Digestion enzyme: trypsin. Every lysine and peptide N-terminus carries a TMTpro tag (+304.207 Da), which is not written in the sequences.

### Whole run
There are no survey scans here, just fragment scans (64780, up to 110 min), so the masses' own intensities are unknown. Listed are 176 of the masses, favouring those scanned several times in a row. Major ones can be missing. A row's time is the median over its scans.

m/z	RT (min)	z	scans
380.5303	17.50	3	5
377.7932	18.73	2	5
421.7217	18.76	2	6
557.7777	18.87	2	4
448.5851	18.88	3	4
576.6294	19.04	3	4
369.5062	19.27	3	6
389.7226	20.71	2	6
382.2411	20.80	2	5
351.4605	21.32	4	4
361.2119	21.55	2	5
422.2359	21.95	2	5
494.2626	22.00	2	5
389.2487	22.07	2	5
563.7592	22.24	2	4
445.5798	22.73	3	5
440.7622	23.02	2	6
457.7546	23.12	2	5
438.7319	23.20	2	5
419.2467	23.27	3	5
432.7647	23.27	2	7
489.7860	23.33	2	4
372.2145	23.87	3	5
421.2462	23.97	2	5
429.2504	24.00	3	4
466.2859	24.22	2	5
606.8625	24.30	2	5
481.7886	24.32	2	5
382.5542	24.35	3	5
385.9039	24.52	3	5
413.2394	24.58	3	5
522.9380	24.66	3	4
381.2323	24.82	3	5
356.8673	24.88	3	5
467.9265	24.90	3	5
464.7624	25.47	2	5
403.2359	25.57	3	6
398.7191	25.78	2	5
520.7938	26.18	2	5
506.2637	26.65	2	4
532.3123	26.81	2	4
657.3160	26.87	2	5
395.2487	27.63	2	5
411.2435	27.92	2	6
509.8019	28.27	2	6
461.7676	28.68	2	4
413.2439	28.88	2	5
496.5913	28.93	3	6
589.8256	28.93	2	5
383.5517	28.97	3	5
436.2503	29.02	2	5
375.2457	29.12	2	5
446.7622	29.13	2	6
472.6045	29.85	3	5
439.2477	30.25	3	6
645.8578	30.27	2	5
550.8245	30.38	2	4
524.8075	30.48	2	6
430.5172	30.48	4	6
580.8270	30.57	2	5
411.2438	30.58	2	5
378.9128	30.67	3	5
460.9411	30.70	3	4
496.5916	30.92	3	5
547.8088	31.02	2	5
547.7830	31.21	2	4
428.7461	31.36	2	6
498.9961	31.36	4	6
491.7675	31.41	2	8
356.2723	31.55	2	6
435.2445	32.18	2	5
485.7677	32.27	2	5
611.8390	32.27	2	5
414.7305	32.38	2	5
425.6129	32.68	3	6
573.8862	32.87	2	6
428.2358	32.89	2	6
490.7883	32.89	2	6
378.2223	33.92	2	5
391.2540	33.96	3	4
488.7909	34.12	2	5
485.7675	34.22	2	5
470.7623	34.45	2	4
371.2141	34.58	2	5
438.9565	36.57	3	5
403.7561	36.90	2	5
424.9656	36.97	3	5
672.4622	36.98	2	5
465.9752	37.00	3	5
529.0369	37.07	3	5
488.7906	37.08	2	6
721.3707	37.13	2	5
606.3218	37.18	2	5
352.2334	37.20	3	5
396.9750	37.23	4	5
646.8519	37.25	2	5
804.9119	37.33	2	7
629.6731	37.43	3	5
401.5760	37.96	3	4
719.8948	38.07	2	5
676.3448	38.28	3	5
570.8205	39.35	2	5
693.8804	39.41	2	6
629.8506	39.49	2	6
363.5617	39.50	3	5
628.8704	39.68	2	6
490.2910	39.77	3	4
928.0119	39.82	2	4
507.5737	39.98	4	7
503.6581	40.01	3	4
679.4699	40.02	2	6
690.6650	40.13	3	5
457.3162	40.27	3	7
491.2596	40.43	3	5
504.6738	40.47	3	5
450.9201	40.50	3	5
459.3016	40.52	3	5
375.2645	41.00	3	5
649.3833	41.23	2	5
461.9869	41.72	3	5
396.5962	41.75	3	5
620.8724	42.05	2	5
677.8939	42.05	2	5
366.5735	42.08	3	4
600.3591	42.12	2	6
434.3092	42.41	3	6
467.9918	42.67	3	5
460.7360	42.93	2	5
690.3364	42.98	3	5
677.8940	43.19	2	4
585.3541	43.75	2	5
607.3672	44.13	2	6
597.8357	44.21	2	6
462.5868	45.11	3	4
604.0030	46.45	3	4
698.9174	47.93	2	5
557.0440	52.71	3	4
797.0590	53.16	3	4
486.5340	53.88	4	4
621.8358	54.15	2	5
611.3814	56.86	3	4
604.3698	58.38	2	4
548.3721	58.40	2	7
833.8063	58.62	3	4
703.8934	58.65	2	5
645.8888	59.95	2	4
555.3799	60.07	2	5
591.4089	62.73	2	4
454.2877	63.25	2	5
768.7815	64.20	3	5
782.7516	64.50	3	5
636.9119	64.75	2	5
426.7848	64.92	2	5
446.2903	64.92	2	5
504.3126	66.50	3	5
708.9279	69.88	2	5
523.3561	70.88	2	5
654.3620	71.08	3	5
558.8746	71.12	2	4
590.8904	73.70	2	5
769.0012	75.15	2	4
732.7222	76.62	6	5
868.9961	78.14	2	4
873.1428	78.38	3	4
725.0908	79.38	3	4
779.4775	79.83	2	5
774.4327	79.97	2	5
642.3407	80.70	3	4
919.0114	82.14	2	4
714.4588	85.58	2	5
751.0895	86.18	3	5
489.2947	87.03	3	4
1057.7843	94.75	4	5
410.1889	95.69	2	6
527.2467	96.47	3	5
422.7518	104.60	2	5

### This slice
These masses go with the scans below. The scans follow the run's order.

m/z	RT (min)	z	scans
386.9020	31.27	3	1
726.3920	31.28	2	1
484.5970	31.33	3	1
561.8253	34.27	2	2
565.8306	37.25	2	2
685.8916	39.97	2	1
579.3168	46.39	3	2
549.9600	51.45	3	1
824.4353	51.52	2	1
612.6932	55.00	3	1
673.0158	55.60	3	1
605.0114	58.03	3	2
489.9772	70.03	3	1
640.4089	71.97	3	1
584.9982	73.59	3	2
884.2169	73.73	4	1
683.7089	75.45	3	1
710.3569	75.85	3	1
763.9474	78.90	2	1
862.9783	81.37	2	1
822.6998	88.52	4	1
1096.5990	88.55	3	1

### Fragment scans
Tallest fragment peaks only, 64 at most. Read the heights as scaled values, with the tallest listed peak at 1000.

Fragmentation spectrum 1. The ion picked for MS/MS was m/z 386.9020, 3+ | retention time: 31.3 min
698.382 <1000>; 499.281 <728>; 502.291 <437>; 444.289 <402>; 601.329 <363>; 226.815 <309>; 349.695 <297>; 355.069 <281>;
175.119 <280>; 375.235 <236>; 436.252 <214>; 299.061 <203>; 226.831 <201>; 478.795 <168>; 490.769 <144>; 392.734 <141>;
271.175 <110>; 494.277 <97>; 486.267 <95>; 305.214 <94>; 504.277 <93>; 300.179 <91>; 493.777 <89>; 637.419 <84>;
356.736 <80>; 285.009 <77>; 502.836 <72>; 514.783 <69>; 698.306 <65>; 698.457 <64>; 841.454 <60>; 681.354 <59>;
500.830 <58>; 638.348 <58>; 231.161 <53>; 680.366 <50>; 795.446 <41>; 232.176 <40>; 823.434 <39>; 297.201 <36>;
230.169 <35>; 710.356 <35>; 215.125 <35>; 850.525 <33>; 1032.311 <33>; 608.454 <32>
Fragment annotation:
y1	175.119
y3	375.235
y4	504.277
y5	601.329
y6	698.382
y6²⁺	349.695
b1²⁺	231.161
b4²⁺	392.734
b5²⁺	436.252
y2-NH3	271.175
y4-H2O	486.267
y6-H2O	680.366
y6-NH3	681.354
tag ion	305.214
Sequence: RPPESIR
Posterior probability: 0.99

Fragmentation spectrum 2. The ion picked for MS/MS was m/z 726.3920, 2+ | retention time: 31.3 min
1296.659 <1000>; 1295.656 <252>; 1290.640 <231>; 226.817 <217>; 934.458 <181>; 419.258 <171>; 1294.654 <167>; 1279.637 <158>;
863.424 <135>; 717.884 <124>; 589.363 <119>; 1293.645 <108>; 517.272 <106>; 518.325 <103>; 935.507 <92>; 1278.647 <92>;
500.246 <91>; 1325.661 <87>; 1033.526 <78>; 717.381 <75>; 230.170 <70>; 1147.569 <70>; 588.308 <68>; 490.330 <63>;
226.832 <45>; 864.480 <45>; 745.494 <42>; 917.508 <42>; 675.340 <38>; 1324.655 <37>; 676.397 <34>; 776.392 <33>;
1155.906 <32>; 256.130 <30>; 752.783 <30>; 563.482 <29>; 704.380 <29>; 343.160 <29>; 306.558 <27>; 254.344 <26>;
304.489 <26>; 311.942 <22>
Fragment annotation:
y5	517.272
y6	588.308
y7	675.340
y8	776.392
y9	863.424
y10	934.458
y11	1033.526
b1	419.258
b2	518.325
b3	589.363
b4	676.397
b6	864.480
b7	935.507
y5-NH3	500.246
b7-H2O	917.508
a2	490.330
prec-H2O²⁺	717.381
prec-NH3²⁺	717.884
int. SAP	256.130
int. SAPS	343.160
Sequence: NVASTSAPSASR
Posterior probability: 0.99

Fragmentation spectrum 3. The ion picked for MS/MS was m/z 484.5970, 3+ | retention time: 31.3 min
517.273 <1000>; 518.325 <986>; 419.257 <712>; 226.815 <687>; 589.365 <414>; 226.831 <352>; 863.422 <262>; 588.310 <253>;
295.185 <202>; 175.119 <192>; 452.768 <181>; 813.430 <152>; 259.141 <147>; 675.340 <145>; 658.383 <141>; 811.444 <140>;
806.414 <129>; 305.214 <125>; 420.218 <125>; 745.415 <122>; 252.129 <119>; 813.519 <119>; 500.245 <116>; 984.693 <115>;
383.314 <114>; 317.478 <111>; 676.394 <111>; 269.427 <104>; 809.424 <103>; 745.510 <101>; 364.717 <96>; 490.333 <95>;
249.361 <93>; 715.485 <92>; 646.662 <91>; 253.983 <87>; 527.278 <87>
The same neutral mass as scan 2, in a different charge state and at about the same time. Recurring here: scan 2's b1, b2, b3, b4, y5, y6, y7 and y9.
Fragment annotation:
y1	175.119
y4	420.218
y5	517.273
y5²⁺	259.141
y6	588.310
y7	675.340
y9	863.422
b1	419.257
b2	518.325
b3	589.365
b4	676.394
y5-NH3	500.245
b4-H2O	658.383
a2	490.333
tag ion	305.214
Sequence: NVASTSAPSASR
Posterior probability: 0.99

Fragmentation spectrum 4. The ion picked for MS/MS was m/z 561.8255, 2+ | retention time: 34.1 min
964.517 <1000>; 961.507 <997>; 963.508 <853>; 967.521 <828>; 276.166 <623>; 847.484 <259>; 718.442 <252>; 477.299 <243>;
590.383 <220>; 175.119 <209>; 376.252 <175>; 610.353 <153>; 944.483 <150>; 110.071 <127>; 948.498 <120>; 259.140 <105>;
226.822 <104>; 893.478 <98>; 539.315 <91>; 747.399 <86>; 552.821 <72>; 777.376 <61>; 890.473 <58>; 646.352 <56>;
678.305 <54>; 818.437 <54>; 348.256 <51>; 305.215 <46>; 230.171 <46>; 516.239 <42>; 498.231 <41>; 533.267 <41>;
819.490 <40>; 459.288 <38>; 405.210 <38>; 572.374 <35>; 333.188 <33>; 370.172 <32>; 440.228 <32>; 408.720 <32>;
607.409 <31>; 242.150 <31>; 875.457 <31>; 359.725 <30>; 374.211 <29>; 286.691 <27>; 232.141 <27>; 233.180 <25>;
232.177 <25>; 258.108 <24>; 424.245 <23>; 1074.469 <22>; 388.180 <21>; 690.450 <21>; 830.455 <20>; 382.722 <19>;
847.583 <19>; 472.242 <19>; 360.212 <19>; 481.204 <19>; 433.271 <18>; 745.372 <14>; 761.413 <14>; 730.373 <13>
Fragment annotation:
y1	175.119
y2	276.166
y3	405.210
y4	533.267
y5	646.352
y6	747.399
b1	376.252
b2	477.299
b3	590.383
b4	718.442
b5	847.484
y2-NH3	259.140
y3-NH3	388.180
y4-NH3	516.239
y6-NH3	730.373
b2-H2O	459.288
b3-H2O	572.374
b5-NH3	830.455
a1	348.256
a4	690.450
a5	819.490
prec-H2O²⁺	552.821
int. TLQE	472.242
tag ion	305.215
Sequence: ATLQETR
Posterior probability: 0.99

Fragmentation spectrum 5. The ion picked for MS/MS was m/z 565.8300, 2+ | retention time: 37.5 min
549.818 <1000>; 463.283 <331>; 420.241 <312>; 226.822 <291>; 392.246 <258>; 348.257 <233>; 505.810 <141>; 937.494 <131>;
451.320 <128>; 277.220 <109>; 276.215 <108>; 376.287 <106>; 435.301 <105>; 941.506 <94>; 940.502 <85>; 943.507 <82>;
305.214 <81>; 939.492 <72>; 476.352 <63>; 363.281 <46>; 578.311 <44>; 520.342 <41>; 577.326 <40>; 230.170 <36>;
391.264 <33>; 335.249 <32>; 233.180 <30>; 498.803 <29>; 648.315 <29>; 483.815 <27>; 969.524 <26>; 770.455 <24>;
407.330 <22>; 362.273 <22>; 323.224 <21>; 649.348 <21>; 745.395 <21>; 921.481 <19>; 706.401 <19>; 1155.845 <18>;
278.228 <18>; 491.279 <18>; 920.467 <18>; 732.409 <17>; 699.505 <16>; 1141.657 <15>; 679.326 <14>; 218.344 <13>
Fragment annotation: no assignments
Sequence: no confident match

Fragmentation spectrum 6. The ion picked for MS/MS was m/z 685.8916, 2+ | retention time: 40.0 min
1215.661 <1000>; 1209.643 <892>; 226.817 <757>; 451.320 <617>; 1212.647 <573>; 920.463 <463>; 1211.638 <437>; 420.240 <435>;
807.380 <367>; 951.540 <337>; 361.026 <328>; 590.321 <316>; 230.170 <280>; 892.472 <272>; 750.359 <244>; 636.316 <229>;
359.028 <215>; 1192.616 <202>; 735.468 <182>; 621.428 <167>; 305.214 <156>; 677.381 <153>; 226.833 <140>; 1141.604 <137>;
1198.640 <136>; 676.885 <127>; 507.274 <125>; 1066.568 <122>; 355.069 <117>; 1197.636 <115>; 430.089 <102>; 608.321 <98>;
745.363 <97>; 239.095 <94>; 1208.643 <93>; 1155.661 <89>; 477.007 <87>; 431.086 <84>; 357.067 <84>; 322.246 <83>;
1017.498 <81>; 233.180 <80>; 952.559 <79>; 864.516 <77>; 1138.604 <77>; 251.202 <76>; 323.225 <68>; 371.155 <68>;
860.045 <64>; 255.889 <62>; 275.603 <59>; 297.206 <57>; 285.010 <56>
Fragment annotation:
y1	451.320
y3	621.428
y4	735.468
y5	864.516
y6	951.540
b1	420.240
b2	507.274
b3	636.316
b4	750.359
b5	807.380
b6	920.463
a3	608.321
a6	892.472
prec-H2O²⁺	676.885
prec-NH3²⁺	677.381
tag ion	305.214
Sequence: DSENGIK
Posterior probability: 0.99

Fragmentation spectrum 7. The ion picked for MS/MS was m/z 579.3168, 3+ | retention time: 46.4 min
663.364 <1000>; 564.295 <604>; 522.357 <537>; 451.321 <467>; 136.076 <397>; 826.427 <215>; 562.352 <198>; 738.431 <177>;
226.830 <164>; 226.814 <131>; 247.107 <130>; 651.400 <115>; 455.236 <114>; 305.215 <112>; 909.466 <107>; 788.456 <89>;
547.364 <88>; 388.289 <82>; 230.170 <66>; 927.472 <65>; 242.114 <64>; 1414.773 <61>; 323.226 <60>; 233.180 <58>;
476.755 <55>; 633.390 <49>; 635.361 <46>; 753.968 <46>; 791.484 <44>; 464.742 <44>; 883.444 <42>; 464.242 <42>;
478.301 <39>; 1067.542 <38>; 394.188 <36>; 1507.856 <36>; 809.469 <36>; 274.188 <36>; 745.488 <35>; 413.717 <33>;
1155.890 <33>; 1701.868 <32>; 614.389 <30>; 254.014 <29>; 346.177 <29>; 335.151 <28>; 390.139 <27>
Fragment annotation:
y1	451.321
y2	522.357
y3	651.400
y4	738.431
y5	809.469
b3	564.295
b4	663.364
b5	826.427
b6	927.472
y3-H2O	633.390
b6-H2O	909.466
b8-H2O	1067.542
imm. Y	136.076
tag ion	305.215
Sequence: SGDVYTASEAK
Posterior probability: 0.99

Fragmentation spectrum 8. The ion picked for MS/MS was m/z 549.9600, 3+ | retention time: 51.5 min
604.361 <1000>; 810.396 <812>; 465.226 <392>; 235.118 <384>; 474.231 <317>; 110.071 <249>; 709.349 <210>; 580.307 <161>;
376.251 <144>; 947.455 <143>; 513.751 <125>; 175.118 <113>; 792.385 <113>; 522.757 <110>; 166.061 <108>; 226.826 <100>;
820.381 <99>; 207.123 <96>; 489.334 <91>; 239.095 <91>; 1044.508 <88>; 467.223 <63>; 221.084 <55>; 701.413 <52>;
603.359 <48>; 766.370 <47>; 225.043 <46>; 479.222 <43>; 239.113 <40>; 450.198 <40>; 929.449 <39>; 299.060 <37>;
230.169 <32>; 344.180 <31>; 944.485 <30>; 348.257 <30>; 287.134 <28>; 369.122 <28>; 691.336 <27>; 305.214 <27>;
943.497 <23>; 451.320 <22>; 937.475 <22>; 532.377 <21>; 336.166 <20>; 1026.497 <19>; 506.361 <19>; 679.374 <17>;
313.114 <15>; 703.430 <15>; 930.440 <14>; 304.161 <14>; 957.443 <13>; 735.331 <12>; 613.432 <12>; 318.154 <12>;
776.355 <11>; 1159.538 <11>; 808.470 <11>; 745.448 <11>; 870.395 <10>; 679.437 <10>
Fragment annotation:
y1	175.118
y2	304.161
y3	467.223
y4	580.307
y5	709.349
y6	810.396
y7	947.455
y7²⁺	474.231
y8	1044.508
y8²⁺	522.757
y9	1159.538
b1	376.251
b2	489.334
b3	604.361
b4	701.413
y2-NH3	287.134
y3-NH3	450.198
y5-H2O	691.336
y6-H2O	792.385
y7-H2O	929.449
y7-H2O²⁺	465.226
y8-H2O	1026.497
y8-H2O²⁺	513.751
a1	348.257
int. PH-CO	207.123
int. PH	235.118
int. HT	239.113
int. PHT-H2O	318.154
int. PHT	336.166
int. TEL	344.180
imm. H	110.071
tag ion	305.214
Sequence: ALDPHTELYER
Posterior probability: 0.99

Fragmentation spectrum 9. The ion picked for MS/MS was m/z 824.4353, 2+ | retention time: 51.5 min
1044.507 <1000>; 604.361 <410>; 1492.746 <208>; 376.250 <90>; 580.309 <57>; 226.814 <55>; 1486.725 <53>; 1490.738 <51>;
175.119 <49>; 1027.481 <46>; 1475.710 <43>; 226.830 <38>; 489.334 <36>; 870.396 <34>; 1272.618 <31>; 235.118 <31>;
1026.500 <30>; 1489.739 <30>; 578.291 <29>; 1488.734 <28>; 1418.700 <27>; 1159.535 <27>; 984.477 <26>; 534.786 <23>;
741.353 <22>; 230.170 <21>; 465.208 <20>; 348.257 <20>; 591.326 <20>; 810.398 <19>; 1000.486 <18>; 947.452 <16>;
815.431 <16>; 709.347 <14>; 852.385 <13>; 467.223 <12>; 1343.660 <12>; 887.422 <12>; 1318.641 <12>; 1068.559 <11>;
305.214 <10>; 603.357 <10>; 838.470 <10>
Same neutral mass as scan 8, at another charge and at about the same time. Recurring here: that scan's y1, y3, y4, y5, y6, y7, y8 and y9.
Fragment annotation:
y1	175.119
y3	467.223
y4	580.309
y5	709.347
y6	810.398
y7	947.452
y8	1044.507
y9	1159.535
y10	1272.618
b1	376.250
b2	489.334
b3	604.361
b5	838.470
b7	1068.559
b7²⁺	534.786
b8²⁺	591.326
y8-H2O	1026.500
y8-NH3	1027.481
a1	348.257
prec-H2O²⁺	815.431
int. PH	235.118
int. PHTE	465.208
int. PHTEL	578.291
int. PHTELY	741.353
tag ion	305.214
Sequence: ALDPHTELYER
Posterior probability: 0.99

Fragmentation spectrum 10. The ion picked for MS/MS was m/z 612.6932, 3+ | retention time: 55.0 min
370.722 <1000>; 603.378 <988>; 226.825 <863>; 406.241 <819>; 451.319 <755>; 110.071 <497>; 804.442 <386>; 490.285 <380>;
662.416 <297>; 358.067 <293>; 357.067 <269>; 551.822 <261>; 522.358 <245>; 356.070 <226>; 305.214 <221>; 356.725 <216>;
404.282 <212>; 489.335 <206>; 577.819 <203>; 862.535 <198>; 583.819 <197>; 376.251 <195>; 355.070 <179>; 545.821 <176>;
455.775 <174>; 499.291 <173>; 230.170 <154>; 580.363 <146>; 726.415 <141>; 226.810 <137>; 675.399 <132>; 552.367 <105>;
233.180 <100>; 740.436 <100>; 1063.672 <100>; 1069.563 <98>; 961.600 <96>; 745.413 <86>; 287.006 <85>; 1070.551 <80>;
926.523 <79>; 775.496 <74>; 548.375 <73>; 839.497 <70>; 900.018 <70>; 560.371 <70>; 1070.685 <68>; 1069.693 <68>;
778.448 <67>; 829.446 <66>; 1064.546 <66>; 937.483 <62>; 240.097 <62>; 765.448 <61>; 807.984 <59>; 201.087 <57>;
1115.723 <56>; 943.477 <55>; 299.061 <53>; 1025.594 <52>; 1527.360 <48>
Fragment annotation:
y1	451.319
y2	522.358
y4	726.415
y5	839.497
y6	926.523
y7	1025.594
b1	376.251
b2	489.335
b3	603.378
b4	740.436
b4²⁺	370.722
b5²⁺	406.241
b6²⁺	455.775
b7²⁺	499.291
y4-CH4SO	662.416
y5-CH4SO	775.496
y6-CH4SO	862.535
y7-CH4SO	961.600
b7-H2O²⁺	490.285
imm. H	110.071
tag ion	305.214
Sequence: ALNHAVSLGM[+15.9949]AK
Posterior probability: 0.99

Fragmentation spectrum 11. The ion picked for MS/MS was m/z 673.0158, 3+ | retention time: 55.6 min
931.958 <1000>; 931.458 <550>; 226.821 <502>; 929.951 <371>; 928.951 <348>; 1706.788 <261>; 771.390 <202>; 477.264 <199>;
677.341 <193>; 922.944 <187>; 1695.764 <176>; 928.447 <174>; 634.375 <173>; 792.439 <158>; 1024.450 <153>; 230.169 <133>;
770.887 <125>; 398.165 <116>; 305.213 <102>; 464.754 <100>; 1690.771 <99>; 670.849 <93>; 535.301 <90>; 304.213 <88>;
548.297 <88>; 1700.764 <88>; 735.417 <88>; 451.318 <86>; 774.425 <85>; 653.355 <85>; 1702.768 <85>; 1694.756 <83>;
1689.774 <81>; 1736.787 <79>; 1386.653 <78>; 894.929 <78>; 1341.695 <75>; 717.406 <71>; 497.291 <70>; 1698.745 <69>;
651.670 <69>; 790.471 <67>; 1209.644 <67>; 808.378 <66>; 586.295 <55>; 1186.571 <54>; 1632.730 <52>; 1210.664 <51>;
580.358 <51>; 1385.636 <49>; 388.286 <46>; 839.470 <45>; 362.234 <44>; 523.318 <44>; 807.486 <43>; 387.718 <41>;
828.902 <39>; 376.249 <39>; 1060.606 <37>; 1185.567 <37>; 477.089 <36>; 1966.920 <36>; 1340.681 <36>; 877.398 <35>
Fragment annotation:
y2²⁺	304.213
y5²⁺	497.291
y7	1209.644
y8	1340.681
y8²⁺	670.849
y10²⁺	770.887
b1	362.234
b2	477.264
b3	548.297
b4	677.341
b5	808.378
b7	1024.450
y4-NH3	790.471
b6-H2O	877.398
tag ion	305.213
y10²⁺ 13C	771.390
Sequence: GDAEMSEWAEKR
Posterior probability: 0.99

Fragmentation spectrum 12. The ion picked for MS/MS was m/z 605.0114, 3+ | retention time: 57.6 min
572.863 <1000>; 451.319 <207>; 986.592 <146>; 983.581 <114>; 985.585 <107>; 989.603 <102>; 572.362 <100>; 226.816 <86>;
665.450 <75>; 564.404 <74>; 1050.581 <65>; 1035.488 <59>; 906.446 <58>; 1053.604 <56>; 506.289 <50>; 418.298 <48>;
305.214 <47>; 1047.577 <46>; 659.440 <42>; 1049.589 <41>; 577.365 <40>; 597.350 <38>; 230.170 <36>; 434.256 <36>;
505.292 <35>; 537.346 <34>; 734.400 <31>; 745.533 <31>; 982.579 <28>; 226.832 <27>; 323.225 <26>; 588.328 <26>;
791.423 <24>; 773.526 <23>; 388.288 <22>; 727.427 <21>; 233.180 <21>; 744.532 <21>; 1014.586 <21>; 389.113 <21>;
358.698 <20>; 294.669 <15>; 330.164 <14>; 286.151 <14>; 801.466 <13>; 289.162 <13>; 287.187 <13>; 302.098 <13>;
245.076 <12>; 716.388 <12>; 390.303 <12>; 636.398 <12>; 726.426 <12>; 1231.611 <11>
Fragment annotation:
y1	451.319
y2	564.404
y3	665.450
b1	434.256
b2	505.292
b4	734.400
b5	791.423
b6	906.446
b7	1035.488
b3-H2O	588.328
b4-H2O	716.388
b9-H2O	1231.611
tag ion	305.214
Sequence: Q[+0.9840]ATQGDELTIK
Posterior probability: 0.99

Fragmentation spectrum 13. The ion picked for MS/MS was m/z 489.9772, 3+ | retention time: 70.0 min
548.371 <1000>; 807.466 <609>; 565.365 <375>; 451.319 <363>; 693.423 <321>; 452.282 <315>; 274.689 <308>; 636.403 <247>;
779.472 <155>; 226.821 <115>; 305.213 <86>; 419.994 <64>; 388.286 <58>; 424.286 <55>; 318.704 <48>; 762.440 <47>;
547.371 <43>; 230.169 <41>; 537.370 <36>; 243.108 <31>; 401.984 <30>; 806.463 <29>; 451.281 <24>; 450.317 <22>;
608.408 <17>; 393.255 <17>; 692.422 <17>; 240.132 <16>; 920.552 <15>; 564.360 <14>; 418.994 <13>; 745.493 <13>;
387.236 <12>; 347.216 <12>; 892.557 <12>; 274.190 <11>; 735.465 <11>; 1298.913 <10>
Fragment annotation:
y1	451.319
y2	548.371
y2²⁺	274.689
b1	452.282
b2	565.365
b3	636.403
b4	693.423
b5	807.466
b6	920.552
a1	424.286
a2	537.370
a3	608.408
a5	779.472
a6	892.557
int. AGN	243.108
tag ion	305.213
Sequence: FIAGNIPK
Posterior probability: 0.99

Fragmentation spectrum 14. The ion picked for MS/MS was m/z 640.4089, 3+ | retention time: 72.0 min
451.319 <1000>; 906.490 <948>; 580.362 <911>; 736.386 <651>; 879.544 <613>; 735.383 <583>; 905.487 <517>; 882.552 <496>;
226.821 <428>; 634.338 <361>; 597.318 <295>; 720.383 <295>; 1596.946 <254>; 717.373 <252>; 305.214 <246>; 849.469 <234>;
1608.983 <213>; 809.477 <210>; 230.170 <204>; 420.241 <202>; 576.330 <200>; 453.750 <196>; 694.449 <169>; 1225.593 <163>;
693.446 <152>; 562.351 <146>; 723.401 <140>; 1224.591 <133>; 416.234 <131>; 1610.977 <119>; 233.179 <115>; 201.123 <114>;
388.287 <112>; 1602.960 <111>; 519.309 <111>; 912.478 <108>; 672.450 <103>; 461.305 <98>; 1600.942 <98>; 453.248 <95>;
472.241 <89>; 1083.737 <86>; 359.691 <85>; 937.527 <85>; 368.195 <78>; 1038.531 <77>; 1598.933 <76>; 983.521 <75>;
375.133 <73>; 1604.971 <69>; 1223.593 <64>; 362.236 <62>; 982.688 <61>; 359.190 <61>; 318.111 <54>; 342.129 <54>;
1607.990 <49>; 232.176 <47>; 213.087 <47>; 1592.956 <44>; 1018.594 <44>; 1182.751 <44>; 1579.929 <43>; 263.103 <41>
Fragment annotation:
y1	451.319
y3	982.688
y4	1083.737
y6²⁺	672.450
b1	362.236
b2	461.305
b3	576.330
b4	723.401
b6	937.527
b7-H2O	1018.594
tag ion	305.214
Sequence: GVDFLTVKK
Posterior probability: 0.90
Further peaks fit a co-eluting peptide: DVDTLGMADIEK [z=3] - b2 519.309, y2 580.362, b3 634.338, y3 693.446, b4 735.383, b6 905.487

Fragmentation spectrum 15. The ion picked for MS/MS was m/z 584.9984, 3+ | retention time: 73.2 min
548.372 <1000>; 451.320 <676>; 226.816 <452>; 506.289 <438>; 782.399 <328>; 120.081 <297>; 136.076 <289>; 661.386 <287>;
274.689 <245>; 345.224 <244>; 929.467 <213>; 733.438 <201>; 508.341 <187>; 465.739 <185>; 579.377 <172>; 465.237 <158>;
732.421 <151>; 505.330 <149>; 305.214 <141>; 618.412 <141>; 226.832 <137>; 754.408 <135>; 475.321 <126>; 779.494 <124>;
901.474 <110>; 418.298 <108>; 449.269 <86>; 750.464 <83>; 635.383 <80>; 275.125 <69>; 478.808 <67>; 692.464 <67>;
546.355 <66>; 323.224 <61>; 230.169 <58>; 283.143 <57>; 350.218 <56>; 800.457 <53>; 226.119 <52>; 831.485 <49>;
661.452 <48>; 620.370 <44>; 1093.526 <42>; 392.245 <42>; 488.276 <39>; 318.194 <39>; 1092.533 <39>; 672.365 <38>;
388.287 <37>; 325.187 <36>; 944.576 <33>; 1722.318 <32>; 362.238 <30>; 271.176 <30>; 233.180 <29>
Fragment annotation:
y1	451.320
y2	548.372
y2²⁺	274.689
y3	661.452
b1	362.238
b2	449.269
b3	506.289
b5	782.399
b6	929.467
b7	1092.533
b3-H2O	488.276
a5	754.408
a6	901.474
imm. F	120.081
imm. Y	136.076
tag ion	305.214
Sequence: GSGP[+15.9949]YFYLPK
Posterior probability: 0.75

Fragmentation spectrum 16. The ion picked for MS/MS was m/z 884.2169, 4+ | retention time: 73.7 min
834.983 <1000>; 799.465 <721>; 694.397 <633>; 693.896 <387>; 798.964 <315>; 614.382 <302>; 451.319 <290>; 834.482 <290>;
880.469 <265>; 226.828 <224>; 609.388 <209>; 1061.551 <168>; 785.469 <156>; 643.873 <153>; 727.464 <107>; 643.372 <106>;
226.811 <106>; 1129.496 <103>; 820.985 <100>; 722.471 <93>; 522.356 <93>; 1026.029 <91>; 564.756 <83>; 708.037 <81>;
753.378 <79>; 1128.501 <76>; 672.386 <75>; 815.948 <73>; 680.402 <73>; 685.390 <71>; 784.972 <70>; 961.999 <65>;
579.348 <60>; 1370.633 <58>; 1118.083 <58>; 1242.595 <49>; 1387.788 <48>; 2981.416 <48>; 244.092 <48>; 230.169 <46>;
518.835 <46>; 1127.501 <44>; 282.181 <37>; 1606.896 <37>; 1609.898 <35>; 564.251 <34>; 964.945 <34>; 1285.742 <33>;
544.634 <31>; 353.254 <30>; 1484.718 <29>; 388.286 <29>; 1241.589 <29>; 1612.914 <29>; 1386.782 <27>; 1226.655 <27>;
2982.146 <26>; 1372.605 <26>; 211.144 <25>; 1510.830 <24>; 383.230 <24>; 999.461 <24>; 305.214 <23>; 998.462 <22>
Fragment annotation:
y1	451.319
y2	614.382
y3	727.464
b4²⁺	518.835
b9²⁺	815.948
b10²⁺	880.469
b11²⁺	961.999
b12²⁺	1026.029
b13²⁺	1061.551
b14²⁺	1118.083
tag ion	305.214
Sequence: EGLKSETNYEYQAIAEEDGAIYK
Posterior probability: 0.90
Further peaks fit a co-eluting peptide: SEMTMNEIEIDSNQLSAK [z=3] - y2 522.356, y3 609.388, y4 722.471, b4 753.378, b6 998.462, b7 1127.501

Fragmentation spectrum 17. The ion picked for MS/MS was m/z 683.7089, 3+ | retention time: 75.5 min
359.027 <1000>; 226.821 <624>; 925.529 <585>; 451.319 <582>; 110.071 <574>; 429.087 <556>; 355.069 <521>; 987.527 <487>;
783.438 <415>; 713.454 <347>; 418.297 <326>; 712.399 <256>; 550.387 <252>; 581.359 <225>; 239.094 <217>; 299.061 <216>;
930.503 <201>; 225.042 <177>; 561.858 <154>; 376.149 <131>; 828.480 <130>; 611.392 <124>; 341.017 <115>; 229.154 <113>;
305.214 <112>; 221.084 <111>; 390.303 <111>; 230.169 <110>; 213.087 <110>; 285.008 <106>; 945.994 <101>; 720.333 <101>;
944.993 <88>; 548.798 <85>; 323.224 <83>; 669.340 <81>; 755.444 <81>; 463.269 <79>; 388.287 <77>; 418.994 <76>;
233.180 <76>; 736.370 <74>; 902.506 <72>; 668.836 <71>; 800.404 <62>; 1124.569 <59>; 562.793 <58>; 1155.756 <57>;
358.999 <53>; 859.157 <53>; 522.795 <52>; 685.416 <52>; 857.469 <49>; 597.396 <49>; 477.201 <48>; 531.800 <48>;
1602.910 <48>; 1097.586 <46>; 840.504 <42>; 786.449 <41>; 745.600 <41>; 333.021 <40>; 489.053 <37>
Fragment annotation:
y1	451.319
y2	550.387
y3	713.454
y4	828.480
y5	925.529
y5²⁺	463.269
y6²⁺	531.800
b1	418.297
b2	581.359
b3	712.399
b4	783.438
b5	930.503
b6	987.527
b7²⁺	562.793
b9²⁺	668.836
y6-H2O²⁺	522.795
a1	390.303
a4	755.444
a5	902.506
int. PD	213.087
int. PDY	376.149
imm. H	110.071
tag ion	305.214
b9²⁺ 13C	669.340
Sequence: IYMAFGHPDYVK
Posterior probability: 0.99

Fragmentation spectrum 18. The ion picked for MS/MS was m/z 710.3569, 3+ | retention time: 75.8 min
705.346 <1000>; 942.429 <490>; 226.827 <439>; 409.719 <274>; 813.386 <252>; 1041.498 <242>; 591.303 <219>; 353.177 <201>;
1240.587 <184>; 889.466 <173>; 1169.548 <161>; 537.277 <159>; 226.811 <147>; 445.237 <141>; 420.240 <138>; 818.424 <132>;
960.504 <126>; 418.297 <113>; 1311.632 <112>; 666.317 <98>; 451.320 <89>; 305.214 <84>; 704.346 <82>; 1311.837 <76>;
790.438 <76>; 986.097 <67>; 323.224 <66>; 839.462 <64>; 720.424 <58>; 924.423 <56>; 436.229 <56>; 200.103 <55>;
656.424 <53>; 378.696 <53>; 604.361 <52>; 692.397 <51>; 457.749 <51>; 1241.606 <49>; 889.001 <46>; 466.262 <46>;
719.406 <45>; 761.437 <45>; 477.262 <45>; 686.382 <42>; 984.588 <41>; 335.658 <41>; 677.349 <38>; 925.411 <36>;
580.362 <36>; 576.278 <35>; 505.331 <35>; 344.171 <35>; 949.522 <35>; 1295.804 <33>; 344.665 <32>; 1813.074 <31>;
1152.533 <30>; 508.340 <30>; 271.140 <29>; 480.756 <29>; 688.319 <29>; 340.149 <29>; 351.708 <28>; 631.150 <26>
Fragment annotation:
y3	436.229
y4	537.277
y5	666.317
y6	813.386
y7	942.429
y8	1041.498
y9	1169.548
y10	1240.587
y11	1311.632
b1	420.240
b2	477.262
b3	591.303
b4	705.346
b5	818.424
b6	889.466
b7	960.504
y7-H2O	924.423
y9-NH3	1152.533
y9-H2O²⁺	576.278
b4-NH3	688.319
a4	677.349
a5	790.438
prec-H2O³⁺	704.346
int. AQ	200.103
int. AAQ	271.140
tag ion	305.214
Sequence: N[+0.9840]GNNLAAQVEFETFNR
Posterior probability: 0.99

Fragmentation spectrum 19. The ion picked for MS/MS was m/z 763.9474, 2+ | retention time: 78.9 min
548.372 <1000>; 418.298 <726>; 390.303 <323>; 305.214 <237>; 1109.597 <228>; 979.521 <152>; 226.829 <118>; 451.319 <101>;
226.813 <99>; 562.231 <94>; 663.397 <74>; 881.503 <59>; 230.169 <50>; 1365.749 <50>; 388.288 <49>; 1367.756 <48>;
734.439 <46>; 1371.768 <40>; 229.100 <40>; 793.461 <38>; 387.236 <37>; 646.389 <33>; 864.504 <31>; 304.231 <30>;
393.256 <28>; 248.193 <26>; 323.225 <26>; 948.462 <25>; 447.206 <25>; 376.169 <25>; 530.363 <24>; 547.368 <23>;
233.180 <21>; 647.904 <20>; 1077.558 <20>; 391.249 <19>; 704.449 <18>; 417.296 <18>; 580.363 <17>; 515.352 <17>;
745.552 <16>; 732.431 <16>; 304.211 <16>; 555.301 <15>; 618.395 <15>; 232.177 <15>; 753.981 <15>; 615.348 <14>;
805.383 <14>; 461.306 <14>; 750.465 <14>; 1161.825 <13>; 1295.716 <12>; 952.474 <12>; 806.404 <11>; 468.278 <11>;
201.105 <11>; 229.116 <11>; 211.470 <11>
Fragment annotation:
y1	451.319
y2	548.372
y3	663.397
y4	734.439
y5	881.503
y7	1109.597
y7²⁺	555.301
b1	418.298
b2	515.352
b3	646.389
b4	793.461
b5	864.504
b6	979.521
y2-H2O	530.363
a1	390.303
a3	618.395
int. PM-CO	201.105
int. PM	229.100
int. PMF	376.169
int. PMFA	447.206
int. PMFAD	562.231
tag ion	305.214
Sequence: IPMFADPK
Posterior probability: 0.99

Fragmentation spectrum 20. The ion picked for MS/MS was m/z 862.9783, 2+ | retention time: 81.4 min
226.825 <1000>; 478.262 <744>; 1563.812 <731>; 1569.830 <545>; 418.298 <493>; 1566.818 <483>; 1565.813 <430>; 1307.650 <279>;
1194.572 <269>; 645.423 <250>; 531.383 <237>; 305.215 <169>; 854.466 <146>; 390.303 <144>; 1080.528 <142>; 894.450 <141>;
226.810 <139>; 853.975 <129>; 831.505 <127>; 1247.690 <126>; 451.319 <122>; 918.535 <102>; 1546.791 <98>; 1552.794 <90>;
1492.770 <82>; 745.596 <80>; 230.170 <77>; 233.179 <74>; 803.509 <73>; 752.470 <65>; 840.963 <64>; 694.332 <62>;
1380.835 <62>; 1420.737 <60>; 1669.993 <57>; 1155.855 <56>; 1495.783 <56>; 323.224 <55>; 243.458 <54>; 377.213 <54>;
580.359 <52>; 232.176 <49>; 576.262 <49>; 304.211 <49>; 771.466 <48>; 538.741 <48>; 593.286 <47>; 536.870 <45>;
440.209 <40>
Fragment annotation:
y3	377.213
y4	478.262
y5	593.286
y6	694.332
y8	894.450
y9	1080.528
y10	1194.572
y11	1307.650
b1	418.298
b2	531.383
b3	645.423
b4	831.505
b5	918.535
b8	1247.690
y5-NH3	576.262
a1	390.303
a4	803.509
prec-H2O²⁺	853.975
prec-NH3²⁺	854.466
tag ion	305.215
Sequence: LINWSLTDTTTR
Posterior probability: 0.99

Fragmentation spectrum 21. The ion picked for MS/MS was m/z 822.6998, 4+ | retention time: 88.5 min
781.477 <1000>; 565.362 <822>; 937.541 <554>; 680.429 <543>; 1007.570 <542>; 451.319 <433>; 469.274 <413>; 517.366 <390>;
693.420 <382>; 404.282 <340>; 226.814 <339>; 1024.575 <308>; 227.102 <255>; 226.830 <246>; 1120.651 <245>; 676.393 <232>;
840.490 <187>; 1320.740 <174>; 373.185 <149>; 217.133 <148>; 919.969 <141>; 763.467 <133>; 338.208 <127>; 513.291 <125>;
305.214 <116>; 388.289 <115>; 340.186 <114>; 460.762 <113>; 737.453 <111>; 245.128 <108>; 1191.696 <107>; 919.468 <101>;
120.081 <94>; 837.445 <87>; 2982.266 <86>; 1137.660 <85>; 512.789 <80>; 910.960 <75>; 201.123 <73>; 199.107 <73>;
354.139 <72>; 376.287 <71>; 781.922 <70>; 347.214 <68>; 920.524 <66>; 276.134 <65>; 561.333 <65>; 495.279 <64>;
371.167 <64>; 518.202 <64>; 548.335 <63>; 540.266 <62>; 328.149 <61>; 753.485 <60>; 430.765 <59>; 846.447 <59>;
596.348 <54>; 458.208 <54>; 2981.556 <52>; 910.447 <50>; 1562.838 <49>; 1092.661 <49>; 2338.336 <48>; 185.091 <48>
Fragment annotation:
y1	451.319
y2	565.362
y3	693.420
y3²⁺	347.214
y4	840.490
y5	937.541
y5²⁺	469.274
y6	1024.575
y6²⁺	512.789
y7	1137.660
b1	404.282
b2	517.366
b3	680.429
b4	781.477
b6	1007.570
b7	1120.651
b8	1191.696
b9	1320.740
b11	1562.838
y2-NH3	548.335
y3-NH3	676.393
y5-NH3²⁺	460.762
b4-H2O	763.467
a1	376.287
a4	753.485
a7	1092.661
int. SP	185.091
int. TP	199.107
int. IS	201.123
int. PF-CO	217.133
int. PE	227.102
int. PF	245.128
int. FQ	276.134
int. TPE	328.149
int. PEI	340.186
int. NQQ	371.167
int. PFQ	373.185
int. NQQM[+15.9949]	518.202
int. PEIAE	540.266
imm. F	120.081
tag ion	305.214
Sequence: VLYTPEIAENQQM[+15.9949]ISLLSPFQNK
Posterior probability: 0.99

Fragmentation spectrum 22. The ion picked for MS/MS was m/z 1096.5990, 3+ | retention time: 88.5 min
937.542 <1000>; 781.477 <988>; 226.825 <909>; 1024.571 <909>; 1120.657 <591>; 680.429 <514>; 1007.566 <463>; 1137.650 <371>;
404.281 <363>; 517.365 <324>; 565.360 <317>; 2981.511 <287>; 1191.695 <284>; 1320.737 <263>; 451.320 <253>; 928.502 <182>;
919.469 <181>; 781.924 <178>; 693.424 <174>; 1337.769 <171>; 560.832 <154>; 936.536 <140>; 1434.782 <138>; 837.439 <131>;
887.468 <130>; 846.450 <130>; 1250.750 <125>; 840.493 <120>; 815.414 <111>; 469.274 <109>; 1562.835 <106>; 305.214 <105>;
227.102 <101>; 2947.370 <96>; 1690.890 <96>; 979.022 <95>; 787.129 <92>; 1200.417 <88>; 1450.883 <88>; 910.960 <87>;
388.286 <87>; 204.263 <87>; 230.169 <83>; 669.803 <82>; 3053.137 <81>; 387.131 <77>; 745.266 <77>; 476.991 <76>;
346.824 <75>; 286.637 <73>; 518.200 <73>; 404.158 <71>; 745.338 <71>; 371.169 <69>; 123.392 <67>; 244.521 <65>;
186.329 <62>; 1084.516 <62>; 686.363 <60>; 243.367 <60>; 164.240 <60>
Same neutral mass as scan 21, in a different charge state and at about the same time. Recurring here: scan 21's y1, y2, y3, y4, y5, y5²⁺, y6 and y7.
Fragment annotation:
y1	451.320
y2	565.360
y3	693.424
y4	840.493
y5	937.542
y5²⁺	469.274
y6	1024.571
y7	1137.650
y8	1250.750
y9	1337.769
b1	404.281
b2	517.365
b3	680.429
b4	781.477
b6	1007.566
b7	1120.657
b8	1191.695
b9	1320.737
b10	1434.782
b11	1562.835
b12	1690.890
int. PE	227.102
int. NQQ	371.169
int. QQM[+15.9949]	404.158
int. NQQM[+15.9949]	518.200
tag ion	305.214
Sequence: VLYTPEIAENQQM[+15.9949]ISLLSPFQNK
Posterior probability: 0.99

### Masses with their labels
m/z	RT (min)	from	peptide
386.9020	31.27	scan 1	RPPESIR
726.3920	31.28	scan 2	NVASTSAPSASR
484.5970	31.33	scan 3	NVASTSAPSASR
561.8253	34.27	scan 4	ATLQETR
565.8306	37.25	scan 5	unknown
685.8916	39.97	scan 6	DSENGIK
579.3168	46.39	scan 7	SGDVYTASEAK
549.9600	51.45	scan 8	ALDPHTELYER
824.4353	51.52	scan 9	ALDPHTELYER
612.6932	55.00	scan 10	ALNHAVSLGM[+15.9949]AK
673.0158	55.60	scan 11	GDAEMSEWAEKR
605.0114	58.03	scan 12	Q[+0.9840]ATQGDELTIK
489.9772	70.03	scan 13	FIAGNIPK
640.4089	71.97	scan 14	GVDFLTVKK
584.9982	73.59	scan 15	GSGP[+15.9949]YFYLPK (uncertain)
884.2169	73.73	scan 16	EGLKSETNYEYQAIAEEDGAIYK
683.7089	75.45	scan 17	IYMAFGHPDYVK
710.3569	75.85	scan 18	N[+0.9840]GNNLAAQVEFETFNR
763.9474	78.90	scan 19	IPMFADPK
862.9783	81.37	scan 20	LINWSLTDTTTR
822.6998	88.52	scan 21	VLYTPEIAENQQM[+15.9949]ISLLSPFQNK
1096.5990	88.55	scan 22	VLYTPEIAENQQM[+15.9949]ISLLSPFQNK